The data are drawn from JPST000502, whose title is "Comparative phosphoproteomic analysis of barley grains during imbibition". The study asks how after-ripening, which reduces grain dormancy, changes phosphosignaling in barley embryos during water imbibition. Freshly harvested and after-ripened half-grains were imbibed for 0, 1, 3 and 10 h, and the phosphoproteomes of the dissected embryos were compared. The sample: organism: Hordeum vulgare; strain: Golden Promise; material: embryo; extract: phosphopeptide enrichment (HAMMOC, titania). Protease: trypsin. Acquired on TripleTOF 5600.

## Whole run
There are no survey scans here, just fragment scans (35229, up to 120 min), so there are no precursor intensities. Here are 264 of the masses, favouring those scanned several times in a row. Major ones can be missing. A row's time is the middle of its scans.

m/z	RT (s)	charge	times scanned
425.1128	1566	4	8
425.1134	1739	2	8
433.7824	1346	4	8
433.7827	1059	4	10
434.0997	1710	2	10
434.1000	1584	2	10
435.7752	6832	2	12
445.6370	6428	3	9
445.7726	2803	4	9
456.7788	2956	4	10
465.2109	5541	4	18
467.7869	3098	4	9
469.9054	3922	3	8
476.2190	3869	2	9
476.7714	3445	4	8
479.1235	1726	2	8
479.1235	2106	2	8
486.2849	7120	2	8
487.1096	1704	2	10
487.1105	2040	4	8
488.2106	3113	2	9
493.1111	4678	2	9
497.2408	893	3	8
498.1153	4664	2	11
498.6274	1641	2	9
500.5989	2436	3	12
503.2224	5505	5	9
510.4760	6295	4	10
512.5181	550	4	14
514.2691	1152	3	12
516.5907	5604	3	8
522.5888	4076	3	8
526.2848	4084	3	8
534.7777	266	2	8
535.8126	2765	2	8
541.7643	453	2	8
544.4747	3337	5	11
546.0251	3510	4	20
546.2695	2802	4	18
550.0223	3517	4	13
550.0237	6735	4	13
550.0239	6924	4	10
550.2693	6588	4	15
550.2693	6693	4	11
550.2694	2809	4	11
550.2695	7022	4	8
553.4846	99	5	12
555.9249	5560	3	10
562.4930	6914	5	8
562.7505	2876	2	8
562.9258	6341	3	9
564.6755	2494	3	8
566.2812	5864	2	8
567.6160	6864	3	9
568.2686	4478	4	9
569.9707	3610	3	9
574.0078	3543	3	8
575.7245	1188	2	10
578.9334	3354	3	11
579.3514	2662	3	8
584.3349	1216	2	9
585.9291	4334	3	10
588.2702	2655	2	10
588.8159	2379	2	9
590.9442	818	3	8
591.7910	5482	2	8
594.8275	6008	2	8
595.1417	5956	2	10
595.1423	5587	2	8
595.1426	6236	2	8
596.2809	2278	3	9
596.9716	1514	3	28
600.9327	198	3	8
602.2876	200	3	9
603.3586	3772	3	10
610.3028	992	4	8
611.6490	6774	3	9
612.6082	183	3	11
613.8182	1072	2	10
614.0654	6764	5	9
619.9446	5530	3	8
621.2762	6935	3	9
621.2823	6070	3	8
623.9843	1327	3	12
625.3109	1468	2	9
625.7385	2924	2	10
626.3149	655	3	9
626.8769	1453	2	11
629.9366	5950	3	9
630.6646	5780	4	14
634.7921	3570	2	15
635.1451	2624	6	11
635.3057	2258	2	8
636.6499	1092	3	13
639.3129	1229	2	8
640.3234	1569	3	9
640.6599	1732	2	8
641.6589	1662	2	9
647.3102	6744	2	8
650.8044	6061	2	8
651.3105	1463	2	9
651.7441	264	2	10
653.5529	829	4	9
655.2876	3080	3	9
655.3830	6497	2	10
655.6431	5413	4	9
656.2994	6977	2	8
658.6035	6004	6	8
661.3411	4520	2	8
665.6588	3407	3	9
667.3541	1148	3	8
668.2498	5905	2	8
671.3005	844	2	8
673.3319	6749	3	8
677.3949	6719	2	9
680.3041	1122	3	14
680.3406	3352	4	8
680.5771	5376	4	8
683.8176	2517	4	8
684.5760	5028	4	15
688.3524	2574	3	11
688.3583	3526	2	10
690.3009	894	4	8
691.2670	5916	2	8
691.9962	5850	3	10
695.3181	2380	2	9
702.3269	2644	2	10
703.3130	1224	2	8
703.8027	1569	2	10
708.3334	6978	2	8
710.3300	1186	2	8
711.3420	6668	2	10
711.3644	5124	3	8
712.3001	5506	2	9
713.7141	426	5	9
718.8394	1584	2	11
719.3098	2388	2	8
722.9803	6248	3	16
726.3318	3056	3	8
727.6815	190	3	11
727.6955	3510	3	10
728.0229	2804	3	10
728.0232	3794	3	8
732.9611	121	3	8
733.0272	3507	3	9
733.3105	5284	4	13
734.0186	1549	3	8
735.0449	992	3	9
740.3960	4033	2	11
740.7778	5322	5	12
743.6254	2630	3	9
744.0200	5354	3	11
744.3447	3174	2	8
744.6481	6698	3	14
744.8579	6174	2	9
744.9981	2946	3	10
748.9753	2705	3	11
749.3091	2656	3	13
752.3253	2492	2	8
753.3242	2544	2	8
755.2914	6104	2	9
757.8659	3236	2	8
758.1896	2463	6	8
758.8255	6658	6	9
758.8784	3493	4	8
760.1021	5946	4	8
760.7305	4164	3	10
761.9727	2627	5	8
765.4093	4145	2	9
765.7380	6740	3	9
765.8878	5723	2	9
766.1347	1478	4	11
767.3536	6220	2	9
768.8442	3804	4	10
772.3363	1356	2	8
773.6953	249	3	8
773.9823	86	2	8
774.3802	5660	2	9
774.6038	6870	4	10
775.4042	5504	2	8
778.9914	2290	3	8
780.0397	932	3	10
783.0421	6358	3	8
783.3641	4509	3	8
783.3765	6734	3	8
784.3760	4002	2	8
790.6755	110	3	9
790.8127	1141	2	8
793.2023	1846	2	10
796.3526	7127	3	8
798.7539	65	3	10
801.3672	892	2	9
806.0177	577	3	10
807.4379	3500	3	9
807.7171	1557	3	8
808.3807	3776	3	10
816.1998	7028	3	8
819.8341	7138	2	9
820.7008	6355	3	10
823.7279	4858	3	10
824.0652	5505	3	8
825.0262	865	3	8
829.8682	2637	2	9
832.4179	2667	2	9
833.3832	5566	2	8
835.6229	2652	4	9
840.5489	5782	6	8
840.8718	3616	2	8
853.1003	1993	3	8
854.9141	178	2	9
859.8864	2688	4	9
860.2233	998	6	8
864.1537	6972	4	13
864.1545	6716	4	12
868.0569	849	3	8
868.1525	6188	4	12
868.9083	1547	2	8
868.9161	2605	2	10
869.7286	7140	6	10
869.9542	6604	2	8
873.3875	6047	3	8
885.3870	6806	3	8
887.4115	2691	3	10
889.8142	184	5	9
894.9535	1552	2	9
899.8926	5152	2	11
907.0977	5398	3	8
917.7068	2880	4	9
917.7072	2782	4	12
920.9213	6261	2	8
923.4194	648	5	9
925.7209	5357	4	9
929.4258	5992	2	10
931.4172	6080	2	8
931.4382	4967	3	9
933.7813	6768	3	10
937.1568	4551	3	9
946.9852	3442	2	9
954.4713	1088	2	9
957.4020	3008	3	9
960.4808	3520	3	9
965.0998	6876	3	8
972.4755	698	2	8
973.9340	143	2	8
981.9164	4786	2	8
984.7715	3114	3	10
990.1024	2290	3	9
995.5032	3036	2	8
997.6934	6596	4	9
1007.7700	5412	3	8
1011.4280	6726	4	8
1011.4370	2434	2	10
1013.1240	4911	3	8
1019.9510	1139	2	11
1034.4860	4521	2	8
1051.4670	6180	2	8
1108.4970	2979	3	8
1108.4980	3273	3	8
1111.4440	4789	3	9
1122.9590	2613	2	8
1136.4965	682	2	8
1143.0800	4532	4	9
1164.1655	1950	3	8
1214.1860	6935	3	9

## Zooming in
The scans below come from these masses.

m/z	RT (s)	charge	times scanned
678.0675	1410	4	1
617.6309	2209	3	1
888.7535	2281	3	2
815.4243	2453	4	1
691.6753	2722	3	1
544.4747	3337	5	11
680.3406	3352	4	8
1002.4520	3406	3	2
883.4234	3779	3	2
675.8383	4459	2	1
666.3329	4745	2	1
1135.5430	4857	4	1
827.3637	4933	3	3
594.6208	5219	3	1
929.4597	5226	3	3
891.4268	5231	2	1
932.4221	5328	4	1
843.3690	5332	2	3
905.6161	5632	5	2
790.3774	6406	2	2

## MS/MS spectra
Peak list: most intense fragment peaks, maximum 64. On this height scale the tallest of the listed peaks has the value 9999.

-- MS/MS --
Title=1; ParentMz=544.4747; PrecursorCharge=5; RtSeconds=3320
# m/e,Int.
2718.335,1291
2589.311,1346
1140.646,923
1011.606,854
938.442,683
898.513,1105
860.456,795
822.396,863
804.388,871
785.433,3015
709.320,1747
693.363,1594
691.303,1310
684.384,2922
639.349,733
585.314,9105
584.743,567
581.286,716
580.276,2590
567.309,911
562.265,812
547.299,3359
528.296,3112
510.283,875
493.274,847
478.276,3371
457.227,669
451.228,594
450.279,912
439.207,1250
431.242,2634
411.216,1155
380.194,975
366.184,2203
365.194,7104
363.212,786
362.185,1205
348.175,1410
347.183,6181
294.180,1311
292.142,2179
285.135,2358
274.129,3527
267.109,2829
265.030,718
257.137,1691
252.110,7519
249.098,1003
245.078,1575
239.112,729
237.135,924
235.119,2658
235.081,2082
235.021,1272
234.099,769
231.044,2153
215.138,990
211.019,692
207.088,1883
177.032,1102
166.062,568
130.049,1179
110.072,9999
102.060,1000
Annotated peaks: no ion series assigned
Suggested sequence: not identified

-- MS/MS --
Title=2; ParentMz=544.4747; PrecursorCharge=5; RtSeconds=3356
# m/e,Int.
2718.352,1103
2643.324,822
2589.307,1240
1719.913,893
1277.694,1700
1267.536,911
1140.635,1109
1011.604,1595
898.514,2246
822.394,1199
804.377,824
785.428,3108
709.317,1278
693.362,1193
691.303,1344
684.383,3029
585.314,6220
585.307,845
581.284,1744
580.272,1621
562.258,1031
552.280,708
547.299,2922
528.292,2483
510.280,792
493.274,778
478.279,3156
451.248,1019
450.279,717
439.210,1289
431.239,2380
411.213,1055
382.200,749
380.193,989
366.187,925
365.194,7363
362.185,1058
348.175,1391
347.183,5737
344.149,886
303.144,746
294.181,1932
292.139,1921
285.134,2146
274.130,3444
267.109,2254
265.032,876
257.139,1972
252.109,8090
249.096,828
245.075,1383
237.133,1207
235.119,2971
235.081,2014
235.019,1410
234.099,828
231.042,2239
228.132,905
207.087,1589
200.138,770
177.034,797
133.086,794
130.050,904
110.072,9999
Annotated peaks: no ion series assigned
Suggested sequence: unknown

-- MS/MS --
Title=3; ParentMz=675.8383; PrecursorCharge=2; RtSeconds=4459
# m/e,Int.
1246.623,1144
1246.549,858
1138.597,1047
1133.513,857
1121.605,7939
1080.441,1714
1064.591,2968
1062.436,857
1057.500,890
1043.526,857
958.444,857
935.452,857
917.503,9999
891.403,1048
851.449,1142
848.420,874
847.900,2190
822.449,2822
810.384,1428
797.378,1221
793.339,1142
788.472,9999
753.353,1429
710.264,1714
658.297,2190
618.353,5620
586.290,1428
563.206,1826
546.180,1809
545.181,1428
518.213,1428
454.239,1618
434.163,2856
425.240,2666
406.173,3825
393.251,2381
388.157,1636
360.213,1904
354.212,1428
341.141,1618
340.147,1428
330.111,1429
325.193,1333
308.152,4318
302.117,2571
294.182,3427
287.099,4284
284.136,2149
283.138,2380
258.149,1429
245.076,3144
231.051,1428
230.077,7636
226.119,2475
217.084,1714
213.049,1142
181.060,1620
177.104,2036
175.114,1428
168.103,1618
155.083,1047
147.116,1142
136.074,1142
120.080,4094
Annotated peaks: [(294.18, "y2 +FK"), (393.25, "y3 +V"), (618.35, "y5 +PQ"), (788.47, "y7 +IG"), (917.50, "y8 +E"), (1064.59, "y9 +F"), (1121.61, "y10 +G"), (230.08, "b2 +ND"), (287.10, "b3 +G"), (434.16, "b4 +F"), (563.21, "b5 +E"), (958.44, "b9"), (1057.50, "b10 +V"), (213.05, "b2-NH3"), (546.18, "b5-NH3"), (406.17, "a4"), (155.08, "internal-GP"), (226.12, "internal-PQ"), (120.08, "imm F")]
Suggested sequence: NDGFEIGPQVFK [0.99]

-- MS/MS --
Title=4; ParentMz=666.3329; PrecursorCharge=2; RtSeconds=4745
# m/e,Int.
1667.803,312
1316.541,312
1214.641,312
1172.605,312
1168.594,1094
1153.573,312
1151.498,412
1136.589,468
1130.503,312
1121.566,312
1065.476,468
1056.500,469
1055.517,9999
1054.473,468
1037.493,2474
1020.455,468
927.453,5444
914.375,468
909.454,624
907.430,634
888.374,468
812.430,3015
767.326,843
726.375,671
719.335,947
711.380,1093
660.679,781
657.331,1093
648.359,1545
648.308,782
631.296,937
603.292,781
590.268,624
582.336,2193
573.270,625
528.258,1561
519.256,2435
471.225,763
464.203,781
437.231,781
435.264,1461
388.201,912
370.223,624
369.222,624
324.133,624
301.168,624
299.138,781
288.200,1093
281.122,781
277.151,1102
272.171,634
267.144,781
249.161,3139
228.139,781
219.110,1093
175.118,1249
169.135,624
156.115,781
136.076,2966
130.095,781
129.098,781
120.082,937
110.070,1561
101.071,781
Annotated peaks: [(175.12, "y1 +R"), (288.20, "y2 +I"), (435.26, "y3 +F"), (582.34, "y4 +F"), (711.38, "y5 +E"), (812.43, "y6 +T"), (927.45, "y7 +D"), (1055.52, "y8 +Q"), (528.26, "y8 2+"), (1168.59, "y9 +L"), (277.15, "b2 +YL"), (909.45, "y7-H2O"), (1037.49, "y8-H2O"), (519.26, "y8-H2O 2+"), (249.16, "a2"), (657.33, "p-H2O 2+"), (101.07, "imm Q"), (120.08, "imm F"), (136.08, "imm Y")]
Suggested sequence: YLQDTEFFIR [0.99]

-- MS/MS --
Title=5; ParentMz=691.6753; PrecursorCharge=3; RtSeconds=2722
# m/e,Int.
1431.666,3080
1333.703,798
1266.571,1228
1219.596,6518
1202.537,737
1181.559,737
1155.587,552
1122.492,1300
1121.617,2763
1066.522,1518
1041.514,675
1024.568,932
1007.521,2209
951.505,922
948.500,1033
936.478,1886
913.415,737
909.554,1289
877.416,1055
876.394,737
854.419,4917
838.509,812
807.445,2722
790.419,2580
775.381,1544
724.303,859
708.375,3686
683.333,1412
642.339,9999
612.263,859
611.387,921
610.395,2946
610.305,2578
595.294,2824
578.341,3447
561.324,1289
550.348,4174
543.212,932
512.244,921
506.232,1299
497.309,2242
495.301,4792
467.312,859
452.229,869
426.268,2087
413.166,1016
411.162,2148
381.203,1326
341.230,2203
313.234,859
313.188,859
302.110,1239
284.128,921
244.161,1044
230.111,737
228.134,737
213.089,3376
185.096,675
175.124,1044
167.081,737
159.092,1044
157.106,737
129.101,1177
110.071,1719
Annotated peaks: [(244.16, "y2 +PK"), (411.16, "y3 +S(+79.97)"), (595.29, "y5 +AL"), (708.38, "y6 +I"), (807.45, "y7 +V"), (936.48, "y8 +E"), (1007.52, "y9 +A"), (1219.60, "y11 +PD"), (610.31, "y11 2+"), (1431.67, "y13 +PD"), (341.23, "b3 +RAL"), (495.30, "b5 +PG"), (642.34, "b6 +M(+15.99)"), (854.42, "b8 +PD"), (1266.57, "b12"), (683.33, "b13 2+ +V"), (775.38, "b15 2+ +IA"), (129.10, "y1-H2O"), (313.19, "y3-H3PO4"), (426.27, "y4-H3PO4"), (506.23, "y4-H2O"), (497.31, "y5-H3PO4"), (610.40, "y6-H3PO4"), (790.42, "y7-NH3"), (838.51, "y8-H3PO4"), (909.55, "y9-H3PO4"), (1024.57, "y10-H3PO4"), (1121.62, "y11-H3PO4"), (561.32, "y11-H3PO4 2+"), (1333.70, "y13-H3PO4"), (578.34, "b6-CH4SO"), (313.23, "a3"), (467.31, "a5"), (213.09, "internal-PD"), (413.17, "internal-PDAE")]
Suggested sequence: RALPGM(+15.99)PDPDAEVIALS(+79.97)PK [0.99]

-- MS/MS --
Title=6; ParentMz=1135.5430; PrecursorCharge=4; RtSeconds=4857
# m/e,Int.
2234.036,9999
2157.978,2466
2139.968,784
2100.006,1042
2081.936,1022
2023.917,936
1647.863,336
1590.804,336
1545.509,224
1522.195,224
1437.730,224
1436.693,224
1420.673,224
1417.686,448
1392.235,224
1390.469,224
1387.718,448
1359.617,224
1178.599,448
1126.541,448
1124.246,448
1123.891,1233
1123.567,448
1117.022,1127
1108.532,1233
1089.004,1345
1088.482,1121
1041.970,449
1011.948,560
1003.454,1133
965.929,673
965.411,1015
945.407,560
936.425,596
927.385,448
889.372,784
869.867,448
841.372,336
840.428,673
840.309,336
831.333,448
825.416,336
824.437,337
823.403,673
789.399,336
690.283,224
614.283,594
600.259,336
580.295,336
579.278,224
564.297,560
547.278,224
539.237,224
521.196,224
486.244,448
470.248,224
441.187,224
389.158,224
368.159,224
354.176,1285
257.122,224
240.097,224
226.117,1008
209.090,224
Annotated peaks: no ion series assigned
Suggested sequence: unknown

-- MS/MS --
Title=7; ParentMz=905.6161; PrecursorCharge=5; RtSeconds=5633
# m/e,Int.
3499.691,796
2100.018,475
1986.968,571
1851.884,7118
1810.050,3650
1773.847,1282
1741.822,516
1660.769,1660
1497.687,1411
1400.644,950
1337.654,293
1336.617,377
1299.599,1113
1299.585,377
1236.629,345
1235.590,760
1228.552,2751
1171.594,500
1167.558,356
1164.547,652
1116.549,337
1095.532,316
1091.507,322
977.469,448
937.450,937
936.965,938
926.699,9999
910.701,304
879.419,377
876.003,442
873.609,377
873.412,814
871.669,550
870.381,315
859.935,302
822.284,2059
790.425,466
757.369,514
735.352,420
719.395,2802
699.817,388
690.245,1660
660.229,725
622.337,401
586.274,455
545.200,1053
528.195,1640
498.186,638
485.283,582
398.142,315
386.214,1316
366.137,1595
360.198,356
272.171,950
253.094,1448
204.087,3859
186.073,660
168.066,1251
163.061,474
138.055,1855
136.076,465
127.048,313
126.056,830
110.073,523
Annotated peaks: [(272.17, "y2 +PR"), (386.21, "y3 +N"), (485.28, "y4 +V"), (622.34, "y5 +H"), (719.40, "y6 +P"), (360.20, "y6 2+"), (790.43, "y7 +A"), (937.45, "y8 +M(+15.99)"), (253.09, "b2 +HD"), (127.05, "b2 2+"), (545.20, "b4 +YE"), (699.82, "b12 2+"), (1497.69, "b13 +V"), (1660.77, "b14 +Y"), (1773.85, "b15 +L"), (936.97, "b16 2+ +V"), (1986.97, "b17 +N"), (2100.02, "b18 +L"), (398.14, "b3-H2O"), (138.06, "HexNAc fragment"), (168.07, "HexNAc-2H2O"), (186.07, "HexNAc-H2O"), (204.09, "HexNAc"), (366.14, "HexHexNAc"), (528.20, "Hex2HexNAc"), (871.67, "Y0 4+"), (876.00, "Y5 5+"), (110.07, "imm H"), (136.08, "imm Y")]
Suggested sequence: HDYEPLDRSDIGVYLVNLTAGSMM(+15.99)APHVNPR carrying about 1038 Da of N-glycan of unsettled composition, taking the precursor as the M+2 isotope peak [0.90]

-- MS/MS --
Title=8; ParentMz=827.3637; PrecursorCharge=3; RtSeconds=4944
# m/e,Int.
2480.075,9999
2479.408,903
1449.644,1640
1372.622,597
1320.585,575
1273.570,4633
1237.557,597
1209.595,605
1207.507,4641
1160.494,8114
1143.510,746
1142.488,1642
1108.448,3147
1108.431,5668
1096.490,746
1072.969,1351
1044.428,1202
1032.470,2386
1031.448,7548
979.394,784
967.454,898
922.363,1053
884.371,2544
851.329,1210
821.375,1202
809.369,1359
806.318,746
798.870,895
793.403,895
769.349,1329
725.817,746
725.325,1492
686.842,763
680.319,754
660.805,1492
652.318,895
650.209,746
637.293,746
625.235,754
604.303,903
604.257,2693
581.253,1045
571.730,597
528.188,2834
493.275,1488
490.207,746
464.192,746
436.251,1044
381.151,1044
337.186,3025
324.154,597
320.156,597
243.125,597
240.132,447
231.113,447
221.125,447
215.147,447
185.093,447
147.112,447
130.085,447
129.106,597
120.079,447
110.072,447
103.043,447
Annotated peaks: [(147.11, "y1 +K"), (1031.45, "y9"), (1160.49, "y10 +E"), (1273.57, "y11 +L"), (637.29, "y11 2+"), (1372.62, "y12 +V"), (1108.45, "b10"), (1207.51, "b11 +V"), (1320.59, "b12 +L"), (1449.64, "b13 +E"), (130.09, "y1-NH3"), (1142.49, "y10-H2O"), (821.38, "p-H2O 3+"), (2480.08, "p"), (120.08, "imm F")]
Suggested sequence: TNYEVSDPDSVLEGDLDGFIS(+79.97)K [0.60]

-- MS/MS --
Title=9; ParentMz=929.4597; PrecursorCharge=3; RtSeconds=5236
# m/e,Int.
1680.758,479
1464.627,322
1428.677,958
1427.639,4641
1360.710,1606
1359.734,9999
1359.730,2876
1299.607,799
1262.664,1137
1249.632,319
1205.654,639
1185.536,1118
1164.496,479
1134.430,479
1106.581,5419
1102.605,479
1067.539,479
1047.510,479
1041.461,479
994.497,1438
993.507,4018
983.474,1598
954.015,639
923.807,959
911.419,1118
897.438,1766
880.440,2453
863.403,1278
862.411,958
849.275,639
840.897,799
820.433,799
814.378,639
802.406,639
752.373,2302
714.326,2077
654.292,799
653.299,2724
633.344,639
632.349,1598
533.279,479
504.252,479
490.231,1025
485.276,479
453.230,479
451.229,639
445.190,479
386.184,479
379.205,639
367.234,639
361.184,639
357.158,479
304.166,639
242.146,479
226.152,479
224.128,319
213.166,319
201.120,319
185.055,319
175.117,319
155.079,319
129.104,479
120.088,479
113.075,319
Annotated peaks: [(175.12, "y1 +R"), (304.17, "y2 +E"), (361.18, "y3 +G"), (490.23, "y4 +E"), (653.30, "y5 +Y"), (993.51, "y8 +IQV"), (1106.58, "y9 +L"), (1205.65, "y10 +V"), (1262.66, "y11 +G"), (1359.73, "y12 +P"), (485.28, "b4"), (632.35, "b5 +F"), (820.43, "b7 +ST"), (983.47, "b8 +Y"), (1185.54, "b10 +SD"), (1299.61, "b11 +N"), (1427.64, "b12 +Q"), (714.33, "b12 2+"), (1680.76, "b15 +PGV"), (840.90, "b15 2+"), (897.44, "b16 2+ +L"), (1067.54, "b19 2+ +IQV"), (862.41, "y7-H2O"), (863.40, "y7-NH3"), (802.41, "b7-H2O"), (367.23, "internal-PGVL")]
Suggested sequence: KEQVFSTYSDNQPGVLIQVYEGER [0.99]

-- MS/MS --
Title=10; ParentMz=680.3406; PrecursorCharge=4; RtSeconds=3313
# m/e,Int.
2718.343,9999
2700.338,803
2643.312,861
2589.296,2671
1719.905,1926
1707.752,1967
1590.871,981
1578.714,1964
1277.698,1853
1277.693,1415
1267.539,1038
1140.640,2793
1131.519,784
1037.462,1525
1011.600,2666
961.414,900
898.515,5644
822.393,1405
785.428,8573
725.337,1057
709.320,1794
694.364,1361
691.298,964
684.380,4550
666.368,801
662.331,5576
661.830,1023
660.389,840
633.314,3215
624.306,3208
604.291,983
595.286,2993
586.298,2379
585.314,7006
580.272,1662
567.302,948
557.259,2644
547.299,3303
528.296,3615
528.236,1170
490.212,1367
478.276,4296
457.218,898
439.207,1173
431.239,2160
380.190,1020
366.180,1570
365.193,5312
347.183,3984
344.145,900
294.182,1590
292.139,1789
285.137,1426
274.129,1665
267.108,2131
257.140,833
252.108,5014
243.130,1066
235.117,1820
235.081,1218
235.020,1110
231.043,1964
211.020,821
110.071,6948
Annotated peaks: [(294.18, "y2 +FK"), (431.24, "y3 +H"), (528.30, "y4 +P"), (585.31, "y5 +G"), (684.38, "y6 +V"), (785.43, "y7 +T"), (898.52, "y8 +L"), (1011.60, "y9 +I"), (1140.64, "y10 +E"), (1277.70, "y11 +H"), (1590.87, "y14 +DVV"), (1719.91, "y15 +E"), (252.11, "b2 +HN"), (365.19, "b3 +I"), (478.28, "b4 +I"), (1578.71, "b11"), (1707.75, "b12 +E"), (235.08, "b2-NH3"), (347.18, "b3-H2O"), (2718.34, "p"), (235.12, "internal-PH"), (257.14, "internal-HF-CO"), (267.11, "internal-HE"), (285.14, "internal-HF"), (292.14, "internal-GPH"), (344.15, "internal-EDV"), (380.19, "internal-HEI"), (439.21, "internal-GPHF"), (110.07, "imm H")]
Suggested sequence: HNIIC(+305.07)IEDVVHEILTVGPHFK [0.75]

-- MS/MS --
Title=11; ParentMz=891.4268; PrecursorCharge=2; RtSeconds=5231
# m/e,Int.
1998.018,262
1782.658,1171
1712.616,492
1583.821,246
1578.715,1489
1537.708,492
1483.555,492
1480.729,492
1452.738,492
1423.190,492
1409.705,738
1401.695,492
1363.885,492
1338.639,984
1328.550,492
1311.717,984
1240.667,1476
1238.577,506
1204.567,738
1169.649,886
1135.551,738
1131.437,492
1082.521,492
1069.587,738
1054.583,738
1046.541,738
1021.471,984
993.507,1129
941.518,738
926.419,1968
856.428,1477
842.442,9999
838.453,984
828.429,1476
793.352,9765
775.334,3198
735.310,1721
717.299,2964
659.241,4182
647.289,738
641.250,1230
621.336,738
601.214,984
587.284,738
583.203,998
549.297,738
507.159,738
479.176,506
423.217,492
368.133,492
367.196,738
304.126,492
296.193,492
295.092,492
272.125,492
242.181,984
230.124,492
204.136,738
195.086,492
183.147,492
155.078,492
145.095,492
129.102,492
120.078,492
Annotated peaks: [(204.14, "y2 +GK"), (367.20, "y3 +Y"), (647.29, "y5 +S(+79.97)L"), (926.42, "y8 +HAA"), (1338.64, "y12"), (1409.71, "y13 +A"), (1480.73, "y14 +A"), (856.43, "b9"), (993.51, "b10 +H"), (1578.72, "b15"), (129.10, "y1-H2O"), (549.30, "y5-H3PO4"), (828.43, "y8-H3PO4"), (941.52, "y9-H3PO4"), (1021.47, "y9-H2O"), (1054.58, "y10-H3PO4"), (1135.55, "y10-NH3"), (1169.65, "y11-H3PO4"), (1240.67, "y12-H3PO4"), (1311.72, "y13-H3PO4"), (1046.54, "b11-H2O"), (145.10, "a2"), (842.44, "p-H3PO4 2+"), (272.13, "internal-AEA")]
Suggested sequence: TAEAAADLLHAAS(+79.97)LYGK [0.99]

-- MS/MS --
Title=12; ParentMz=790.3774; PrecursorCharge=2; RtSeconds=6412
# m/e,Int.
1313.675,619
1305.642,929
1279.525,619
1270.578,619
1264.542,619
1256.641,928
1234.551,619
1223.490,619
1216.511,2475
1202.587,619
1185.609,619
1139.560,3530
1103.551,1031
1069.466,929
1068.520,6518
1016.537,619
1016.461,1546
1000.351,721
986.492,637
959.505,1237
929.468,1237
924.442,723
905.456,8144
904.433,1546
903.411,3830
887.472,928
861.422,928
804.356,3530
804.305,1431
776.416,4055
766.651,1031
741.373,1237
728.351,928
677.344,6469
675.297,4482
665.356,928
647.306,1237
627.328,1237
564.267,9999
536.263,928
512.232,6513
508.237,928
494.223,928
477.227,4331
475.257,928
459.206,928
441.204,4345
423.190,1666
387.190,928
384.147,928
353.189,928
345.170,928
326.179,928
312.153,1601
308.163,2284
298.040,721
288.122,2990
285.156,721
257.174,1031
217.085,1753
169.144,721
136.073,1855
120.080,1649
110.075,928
Annotated peaks: [(477.23, "y4"), (564.27, "y5 +S"), (677.34, "y6 +L"), (776.42, "y7 +V"), (905.46, "y8 +E"), (1068.52, "y9 +Y"), (1139.56, "y10 +A"), (312.15, "b3 +(-17.03)-QIS"), (441.20, "b4 +E"), (512.23, "b5 +A"), (675.30, "b6 +Y"), (804.36, "b7 +E"), (903.41, "b8 +V"), (345.17, "y3-NH3"), (423.19, "b4-H2O"), (494.22, "b5-H2O"), (647.31, "a6"), (136.07, "imm Y")]
Suggested sequence: (-17.03)-QISEAYEVLSDSQK [0.99]

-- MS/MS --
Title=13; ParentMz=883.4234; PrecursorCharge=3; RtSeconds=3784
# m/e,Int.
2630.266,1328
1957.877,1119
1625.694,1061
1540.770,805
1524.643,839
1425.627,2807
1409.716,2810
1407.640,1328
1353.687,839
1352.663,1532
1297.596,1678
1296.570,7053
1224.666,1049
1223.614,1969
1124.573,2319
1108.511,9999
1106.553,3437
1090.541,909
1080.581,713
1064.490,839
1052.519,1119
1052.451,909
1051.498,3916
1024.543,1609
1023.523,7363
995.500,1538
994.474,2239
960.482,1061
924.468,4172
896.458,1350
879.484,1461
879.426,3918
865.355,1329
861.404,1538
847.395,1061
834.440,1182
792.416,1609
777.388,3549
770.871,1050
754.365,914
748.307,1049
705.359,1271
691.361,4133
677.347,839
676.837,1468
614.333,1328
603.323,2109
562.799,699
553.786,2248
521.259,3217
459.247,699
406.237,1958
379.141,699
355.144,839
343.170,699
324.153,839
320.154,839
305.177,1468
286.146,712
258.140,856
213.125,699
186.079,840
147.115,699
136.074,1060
Annotated peaks: [(147.12, "y1 +K"), (305.18, "y3 +SA"), (406.24, "y4 +T"), (521.26, "y5 +D"), (691.36, "y7 +GL"), (792.42, "y8 +T"), (879.43, "y9 +S"), (994.47, "y10 +D"), (1051.50, "y11 +G"), (1108.51, "y12 +G"), (1296.57, "y14 +GM"), (1425.63, "y15 +E"), (258.14, "b3 +AVS"), (614.33, "b6 +REA"), (777.39, "b7 +Y"), (924.47, "b8 +F"), (1023.52, "b9 +V"), (1124.57, "b10 +T"), (562.80, "b10 2+"), (1352.66, "b12 +VE"), (676.84, "b12 2+"), (1409.72, "b13 +G"), (705.36, "b13 2+"), (1540.77, "b14 +M"), (770.87, "b14 2+"), (1957.88, "b19"), (1064.49, "b21 2+ +GL"), (1106.55, "b10-H2O"), (553.79, "b10-H2O 2+"), (603.32, "b11-H2O 2+"), (896.46, "a8"), (136.07, "imm Y")]
Suggested sequence: AVSREAYFVTVEGMGGDSTGLDTSAK [0.99]

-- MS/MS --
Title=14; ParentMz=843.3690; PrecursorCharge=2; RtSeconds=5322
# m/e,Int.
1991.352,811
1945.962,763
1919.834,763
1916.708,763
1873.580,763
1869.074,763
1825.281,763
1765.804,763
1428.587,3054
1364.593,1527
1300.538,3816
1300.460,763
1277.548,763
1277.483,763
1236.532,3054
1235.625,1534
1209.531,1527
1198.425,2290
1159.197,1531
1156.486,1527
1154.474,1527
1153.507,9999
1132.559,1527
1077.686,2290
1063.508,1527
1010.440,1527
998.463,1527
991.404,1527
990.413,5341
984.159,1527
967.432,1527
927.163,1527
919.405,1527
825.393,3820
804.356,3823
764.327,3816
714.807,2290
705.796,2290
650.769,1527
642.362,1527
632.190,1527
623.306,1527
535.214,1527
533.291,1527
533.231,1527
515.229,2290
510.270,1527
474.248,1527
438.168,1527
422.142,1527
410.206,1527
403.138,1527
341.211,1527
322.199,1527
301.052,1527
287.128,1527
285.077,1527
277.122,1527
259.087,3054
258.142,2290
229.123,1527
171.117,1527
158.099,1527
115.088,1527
Annotated peaks: [(510.27, "y4"), (804.36, "y6 +YM"), (919.41, "y7 +D"), (1153.51, "y9 +YA"), (1300.54, "y10 +M(+15.99)"), (650.77, "y10 2+"), (1428.59, "y11 +Q"), (714.81, "y11 2+"), (764.33, "y12 2+ +V"), (258.14, "b3 +SAV"), (533.23, "b5 +QM(+15.99)"), (623.31, "y5-H2O"), (1236.53, "y10-CH4SO"), (1364.59, "y11-CH4SO"), (705.80, "y11-H2O 2+"), (515.23, "b5-H2O")]
Suggested sequence: SAVQM(+15.99)YADYMTSFR [0.99]

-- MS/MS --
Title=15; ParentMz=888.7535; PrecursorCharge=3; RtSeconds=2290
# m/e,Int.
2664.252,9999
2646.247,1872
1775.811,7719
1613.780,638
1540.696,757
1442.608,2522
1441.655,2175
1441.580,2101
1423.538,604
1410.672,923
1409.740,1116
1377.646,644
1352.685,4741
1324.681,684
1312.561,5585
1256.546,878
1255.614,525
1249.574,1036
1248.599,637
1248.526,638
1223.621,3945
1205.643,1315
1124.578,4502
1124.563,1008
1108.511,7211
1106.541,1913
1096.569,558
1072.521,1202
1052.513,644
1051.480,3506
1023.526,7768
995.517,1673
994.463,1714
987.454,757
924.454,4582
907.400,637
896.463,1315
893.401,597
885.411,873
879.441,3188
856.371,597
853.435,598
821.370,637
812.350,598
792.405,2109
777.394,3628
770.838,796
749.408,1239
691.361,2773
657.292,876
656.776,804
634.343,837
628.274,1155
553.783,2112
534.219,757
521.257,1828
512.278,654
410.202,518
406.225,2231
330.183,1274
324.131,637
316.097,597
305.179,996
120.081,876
Compared with scan 13, the neutral mass is about 15.99 Da heavier. Shared peaks include that scan's y3, y5, y7, y8, y9, y10, y11 and y12. Moved by the same mass: that scan's y14 to 1312.56.
Annotated peaks: [(305.18, "y3 +SAK"), (406.23, "y4 +T"), (521.26, "y5 +D"), (634.34, "y6 +L"), (691.36, "y7 +G"), (792.41, "y8 +T"), (879.44, "y9 +S"), (994.46, "y10 +D"), (1051.48, "y11 +G"), (1108.51, "y12 +G"), (628.27, "y13 2+ +M(+15.99)"), (1312.56, "y14 +G"), (656.78, "y14 2+"), (1540.70, "y16 +VE"), (770.84, "y16 2+"), (821.37, "y17 2+ +T"), (777.39, "b7"), (924.45, "b8 +F"), (1023.53, "b9 +V"), (1124.58, "b10 +T"), (1223.62, "b11 +V"), (1352.69, "b12 +E"), (1613.78, "b15 +GM(+15.99)G"), (893.40, "b17 2+ +GD"), (987.45, "b19 2+ +ST"), (1072.52, "b21 2+ +GL"), (812.35, "y17-H2O 2+"), (1106.54, "b10-H2O"), (553.78, "b10-H2O 2+"), (1205.64, "b11-H2O"), (896.46, "a8"), (1096.57, "a10"), (1324.68, "a12"), (2664.25, "p"), (120.08, "imm F")]
Suggested sequence: AVSREAYFVTVEGM(+15.99)GGDSTGLDTSAK [0.99]

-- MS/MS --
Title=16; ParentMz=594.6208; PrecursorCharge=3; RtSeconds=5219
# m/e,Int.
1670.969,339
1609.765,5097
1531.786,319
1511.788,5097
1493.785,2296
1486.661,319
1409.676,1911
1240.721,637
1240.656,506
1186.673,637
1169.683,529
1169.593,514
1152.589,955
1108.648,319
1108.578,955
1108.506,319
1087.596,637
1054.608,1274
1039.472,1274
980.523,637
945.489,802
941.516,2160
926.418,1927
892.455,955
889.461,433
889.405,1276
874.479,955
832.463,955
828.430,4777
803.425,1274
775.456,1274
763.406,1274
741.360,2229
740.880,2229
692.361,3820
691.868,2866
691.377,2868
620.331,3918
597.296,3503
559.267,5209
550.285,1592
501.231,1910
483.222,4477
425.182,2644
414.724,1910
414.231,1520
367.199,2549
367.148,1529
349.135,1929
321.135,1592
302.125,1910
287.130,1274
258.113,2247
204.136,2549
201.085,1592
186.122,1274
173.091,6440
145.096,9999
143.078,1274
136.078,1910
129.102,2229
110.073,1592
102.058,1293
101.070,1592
Same neutral mass as scan 11, at another charge and at about the same time. Recurring here: that scan's y2, y3, y8 and y13.
Annotated peaks: [(204.14, "y2 +GK"), (367.20, "y3 +Y"), (926.42, "y8"), (1152.59, "y10 +LL"), (1409.68, "y13 +AAD"), (1609.77, "y15 +EA"), (173.09, "b2 +TA"), (129.10, "y1-H2O"), (691.38, "y7-H3PO4"), (828.43, "y8-H3PO4"), (414.72, "y8-H3PO4 2+"), (941.52, "y9-H3PO4"), (1054.61, "y10-H3PO4"), (1240.66, "y12-H3PO4"), (691.87, "y14-H3PO4 2+"), (1511.79, "y15-H3PO4"), (740.88, "b15-H3PO4 2+"), (145.10, "a2"), (110.07, "imm H"), (136.08, "imm Y")]
Suggested sequence: TAEAAADLLHAAS(+79.97)LYGK [0.99]

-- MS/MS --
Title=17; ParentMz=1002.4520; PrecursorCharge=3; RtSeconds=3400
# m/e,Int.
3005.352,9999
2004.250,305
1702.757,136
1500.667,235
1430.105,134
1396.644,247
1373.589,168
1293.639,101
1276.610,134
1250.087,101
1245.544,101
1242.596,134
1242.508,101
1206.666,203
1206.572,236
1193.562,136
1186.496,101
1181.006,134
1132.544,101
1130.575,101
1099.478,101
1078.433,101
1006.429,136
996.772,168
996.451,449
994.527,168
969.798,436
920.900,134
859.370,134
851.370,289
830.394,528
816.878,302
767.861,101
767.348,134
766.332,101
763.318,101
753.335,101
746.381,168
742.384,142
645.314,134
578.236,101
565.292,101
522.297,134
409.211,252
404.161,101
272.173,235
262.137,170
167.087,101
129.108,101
Annotated peaks: [(262.14, "y2 +DK"), (409.21, "y3 +F"), (522.30, "y4 +L"), (994.53, "y9"), (1373.59, "y12 +S(+79.97)PD"), (920.90, "y17 2+"), (1181.01, "y21 2+"), (1396.64, "b14"), (767.35, "b15 2+ +H"), (816.88, "b16 2+ +V"), (1006.43, "b19 2+ +S(+79.97)PD"), (1242.51, "b24 2+"), (1430.11, "b27 2+ +LFD"), (742.38, "b8-H2O"), (1193.56, "b24-H3PO4 2+"), (1250.09, "b25-H3PO4 2+"), (969.80, "p-H3PO4 3+"), (996.45, "p-H2O 3+"), (996.77, "p-NH3 3+"), (3005.35, "p")]
Suggested sequence: GLTGTSKDEFESSGHVS(+79.97)PDNSSALLFDK [0.85]

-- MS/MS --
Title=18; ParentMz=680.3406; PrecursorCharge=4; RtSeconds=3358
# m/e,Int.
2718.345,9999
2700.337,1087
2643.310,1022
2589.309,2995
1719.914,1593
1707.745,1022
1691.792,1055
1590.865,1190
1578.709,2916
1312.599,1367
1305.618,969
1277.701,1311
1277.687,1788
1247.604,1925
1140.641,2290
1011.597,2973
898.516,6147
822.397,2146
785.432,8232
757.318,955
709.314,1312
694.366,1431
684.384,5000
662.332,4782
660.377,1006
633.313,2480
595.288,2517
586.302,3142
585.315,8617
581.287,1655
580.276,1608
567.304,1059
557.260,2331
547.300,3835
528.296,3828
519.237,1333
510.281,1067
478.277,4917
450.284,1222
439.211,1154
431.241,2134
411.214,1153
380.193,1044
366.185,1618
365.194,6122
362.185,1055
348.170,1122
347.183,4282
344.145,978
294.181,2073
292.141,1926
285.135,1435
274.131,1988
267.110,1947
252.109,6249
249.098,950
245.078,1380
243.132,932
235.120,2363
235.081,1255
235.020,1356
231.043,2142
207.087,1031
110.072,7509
Annotated peaks: no ion series assigned
Suggested sequence: no confident match

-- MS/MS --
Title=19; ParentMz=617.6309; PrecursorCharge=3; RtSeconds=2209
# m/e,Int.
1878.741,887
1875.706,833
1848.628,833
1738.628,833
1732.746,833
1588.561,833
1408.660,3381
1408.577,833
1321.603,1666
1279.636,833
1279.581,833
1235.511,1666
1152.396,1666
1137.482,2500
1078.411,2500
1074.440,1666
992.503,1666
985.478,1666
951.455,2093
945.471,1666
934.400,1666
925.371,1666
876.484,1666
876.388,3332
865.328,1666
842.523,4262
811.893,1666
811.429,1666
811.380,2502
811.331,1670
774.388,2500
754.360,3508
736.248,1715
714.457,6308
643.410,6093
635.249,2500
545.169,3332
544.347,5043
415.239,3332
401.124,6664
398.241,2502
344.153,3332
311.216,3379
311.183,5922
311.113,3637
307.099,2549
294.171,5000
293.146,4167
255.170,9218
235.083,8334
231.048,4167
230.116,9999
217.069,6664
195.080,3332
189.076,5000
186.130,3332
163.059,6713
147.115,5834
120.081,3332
Annotated peaks: [(147.12, "y1 +K"), (544.35, "y5"), (643.41, "y6 +V"), (714.46, "y7 +A"), (842.52, "y8 +Q"), (1321.60, "y10 +AC(+305.07)"), (1408.66, "y11 +S"), (754.36, "y12 2+ +V"), (811.38, "y13 2+ +N"), (230.12, "b2 +TQ"), (344.15, "b3 +N"), (398.24, "internal-VANI")]
Suggested sequence: TQNVSAC(+305.07)QAVANIVK [0.85]

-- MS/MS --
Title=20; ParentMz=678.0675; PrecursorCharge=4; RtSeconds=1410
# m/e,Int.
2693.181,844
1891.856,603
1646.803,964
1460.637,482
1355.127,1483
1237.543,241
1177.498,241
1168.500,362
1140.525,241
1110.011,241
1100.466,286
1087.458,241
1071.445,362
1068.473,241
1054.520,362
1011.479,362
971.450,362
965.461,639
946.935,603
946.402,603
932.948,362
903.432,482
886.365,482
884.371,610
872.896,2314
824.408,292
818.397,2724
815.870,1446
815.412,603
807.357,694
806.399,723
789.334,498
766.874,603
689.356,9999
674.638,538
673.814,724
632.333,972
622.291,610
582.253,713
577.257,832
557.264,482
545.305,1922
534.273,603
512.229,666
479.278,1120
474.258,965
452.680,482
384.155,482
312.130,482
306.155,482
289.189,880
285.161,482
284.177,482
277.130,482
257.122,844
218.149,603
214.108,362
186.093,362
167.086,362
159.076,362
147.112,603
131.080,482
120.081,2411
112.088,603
Annotated peaks: [(147.11, "y1 +K"), (218.15, "y2 +A"), (289.19, "y3 +A"), (474.26, "y5 +NA"), (545.31, "y6 +A"), (632.33, "y7 +S"), (689.36, "y8 +G"), (818.40, "y9 +E"), (965.46, "y10 +F"), (903.43, "y18 2+"), (577.26, "b4"), (789.33, "b6 +PD"), (452.68, "b7 2+ +D"), (1460.64, "b12"), (815.87, "b14 2+ +LG"), (872.90, "b15 2+ +N"), (582.25, "b15 3+"), (1891.86, "b16 +F"), (479.28, "b4-H3PO4"), (806.40, "b7-H3PO4"), (886.37, "b7-H2O"), (766.87, "b14-H3PO4 2+"), (807.36, "b14-NH3 2+"), (1646.80, "b15-H3PO4"), (1237.54, "b23-H2O 2+"), (673.81, "p-NH3 4+"), (131.08, "internal-SA-CO"), (159.08, "internal-SA"), (257.12, "internal-ANA"), (112.09, "imm R-NH3"), (120.08, "imm F")]
Suggested sequence: RPRS(+79.97)PDDDRGLDLGNFEGSANAAAK [0.99]

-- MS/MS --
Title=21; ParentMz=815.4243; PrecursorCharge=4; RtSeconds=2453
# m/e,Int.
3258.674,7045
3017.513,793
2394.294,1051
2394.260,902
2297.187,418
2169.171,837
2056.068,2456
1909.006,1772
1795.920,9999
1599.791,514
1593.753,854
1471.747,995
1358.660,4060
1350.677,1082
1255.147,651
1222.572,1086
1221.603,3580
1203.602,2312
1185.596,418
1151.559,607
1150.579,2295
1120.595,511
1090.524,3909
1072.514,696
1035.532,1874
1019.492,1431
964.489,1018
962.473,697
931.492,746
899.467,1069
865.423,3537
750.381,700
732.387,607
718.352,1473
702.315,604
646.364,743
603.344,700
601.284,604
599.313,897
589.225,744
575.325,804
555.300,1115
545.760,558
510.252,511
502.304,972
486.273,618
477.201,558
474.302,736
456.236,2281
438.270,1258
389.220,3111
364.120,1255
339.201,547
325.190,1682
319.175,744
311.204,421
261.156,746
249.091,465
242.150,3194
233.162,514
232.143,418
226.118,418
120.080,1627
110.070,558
Annotated peaks: [(232.14, "y2 +GR"), (319.18, "y3 +S"), (456.24, "y4 +H"), (555.30, "y5 +V"), (718.35, "y6 +Y"), (964.49, "y8 +VF"), (1035.53, "y9 +A"), (1150.58, "y10 +D"), (1221.60, "y11 +A"), (1358.66, "y12 +H"), (1471.75, "y13 +L"), (1599.79, "y14 +Q"), (1795.92, "y16 +PV"), (599.31, "y16 3+"), (1909.01, "y17 +L"), (2056.07, "y18 +F"), (2169.17, "y19 +L"), (1120.60, "y20 2+ +A"), (2297.19, "y21 +G"), (1255.15, "y23 2+ +DP"), (3017.51, "y27"), (242.15, "b2 +LQ"), (389.22, "b3 +F"), (502.30, "b4 +I"), (603.34, "b5 +T"), (750.38, "b6 +M(+15.99)"), (865.42, "b7 +D"), (962.47, "b8 +P"), (1019.49, "b9 +G"), (1090.52, "b10 +A"), (1203.60, "b11 +L"), (1350.68, "b12 +F"), (2394.26, "b22"), (732.39, "b6-H2O"), (1072.51, "b10-H2O"), (1185.60, "b11-H2O"), (3258.67, "p"), (226.12, "internal-PGA"), (249.09, "internal-TM(+15.99)"), (325.19, "internal-PVQ"), (339.20, "internal-PGAL"), (364.12, "internal-TM(+15.99)D"), (438.27, "internal-LPVQ"), (477.20, "internal-ITM(+15.99)D"), (486.27, "internal-PGALF"), (646.36, "internal-PVQLHA"), (110.07, "imm H"), (120.08, "imm F")]
Suggested sequence: LQFITM(+15.99)DPGALFLPVQLHADAVFYVHSGR [0.99]

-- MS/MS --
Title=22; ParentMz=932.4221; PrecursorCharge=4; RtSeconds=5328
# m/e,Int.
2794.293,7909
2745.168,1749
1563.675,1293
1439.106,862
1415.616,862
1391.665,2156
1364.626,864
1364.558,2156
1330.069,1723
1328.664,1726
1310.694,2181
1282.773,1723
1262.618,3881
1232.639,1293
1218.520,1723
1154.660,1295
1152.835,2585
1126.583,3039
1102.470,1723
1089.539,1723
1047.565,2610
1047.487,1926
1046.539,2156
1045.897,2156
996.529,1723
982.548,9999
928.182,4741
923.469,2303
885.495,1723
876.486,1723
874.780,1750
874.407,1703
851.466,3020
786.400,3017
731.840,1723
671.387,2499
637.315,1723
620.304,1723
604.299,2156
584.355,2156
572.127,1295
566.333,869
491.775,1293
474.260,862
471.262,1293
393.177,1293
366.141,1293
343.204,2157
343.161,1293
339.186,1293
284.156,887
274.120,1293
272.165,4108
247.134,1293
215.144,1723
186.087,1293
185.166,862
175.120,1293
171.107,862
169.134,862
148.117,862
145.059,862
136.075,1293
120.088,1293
Annotated peaks: [(175.12, "y1 +R"), (343.20, "y3 +AP"), (471.26, "y4 +Q"), (584.36, "y5 +L"), (671.39, "y6 +S"), (786.40, "y7 +D"), (885.50, "y8 +V"), (982.55, "y9 +P"), (491.78, "y9 2+"), (1126.58, "y11 +GS"), (1102.47, "b20 2+"), (2745.17, "b25"), (1563.68, "b14-H3PO4"), (1218.52, "b22-H2O 2+"), (1364.56, "b25-NH3 2+"), (928.18, "p-NH3 4+"), (136.08, "imm Y")]
Suggested sequence: S(+79.97)AFGSDQYLNHHHSVSDGALSYFGSPVDSLQAPR [0.35]; else SAFGS(+79.97)DQYLNHHHSVSDGALSYFGSPVDSLQAPR [0.20]; else SAFGSDQYLNHHHSVS(+79.97)DGALSYFGSPVDSLQAPR [0.10]; else SAFGSDQYLNHHHS(+79.97)VSDGALSYFGSPVDSLQAPR [0.10]

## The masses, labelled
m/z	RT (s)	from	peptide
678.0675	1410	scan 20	RPRS(+79.97)PDDDRGLDLGNFEGSANAAAK
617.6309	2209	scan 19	TQNVSAC(+305.07)QAVANIVK
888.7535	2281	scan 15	AVSREAYFVTVEGM(+15.99)GGDSTGLDTSAK
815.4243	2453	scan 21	LQFITM(+15.99)DPGALFLPVQLHADAVFYVHSGR
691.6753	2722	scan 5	RALPGM(+15.99)PDPDAEVIALS(+79.97)PK
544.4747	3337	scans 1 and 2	unassigned
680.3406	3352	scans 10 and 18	HNIIC(+305.07)IEDVVHEILTVGPHFK (uncertain)
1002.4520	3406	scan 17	GLTGTSKDEFESSGHVS(+79.97)PDNSSALLFDK
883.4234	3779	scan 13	AVSREAYFVTVEGMGGDSTGLDTSAK
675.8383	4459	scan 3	NDGFEIGPQVFK
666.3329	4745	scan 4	YLQDTEFFIR
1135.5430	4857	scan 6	unassigned
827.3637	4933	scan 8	TNYEVSDPDSVLEGDLDGFIS(+79.97)K (uncertain)
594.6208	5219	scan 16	TAEAAADLLHAAS(+79.97)LYGK
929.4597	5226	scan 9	KEQVFSTYSDNQPGVLIQVYEGER
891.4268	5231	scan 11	TAEAAADLLHAAS(+79.97)LYGK
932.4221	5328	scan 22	S(+79.97)AFGSDQYLNHHHSVSDGALSYFGSPVDSLQAPR (only a guess)
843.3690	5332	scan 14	SAVQM(+15.99)YADYMTSFR
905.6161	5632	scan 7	HDYEPLDRSDIGVYLVNLTAGSMM(+15.99)APHVNPR with an N-glycan of about 1038 Da, composition not settled, taking the precursor as the M+2 isotope peak
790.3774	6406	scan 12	(-17.03)-QISEAYEVLSDSQK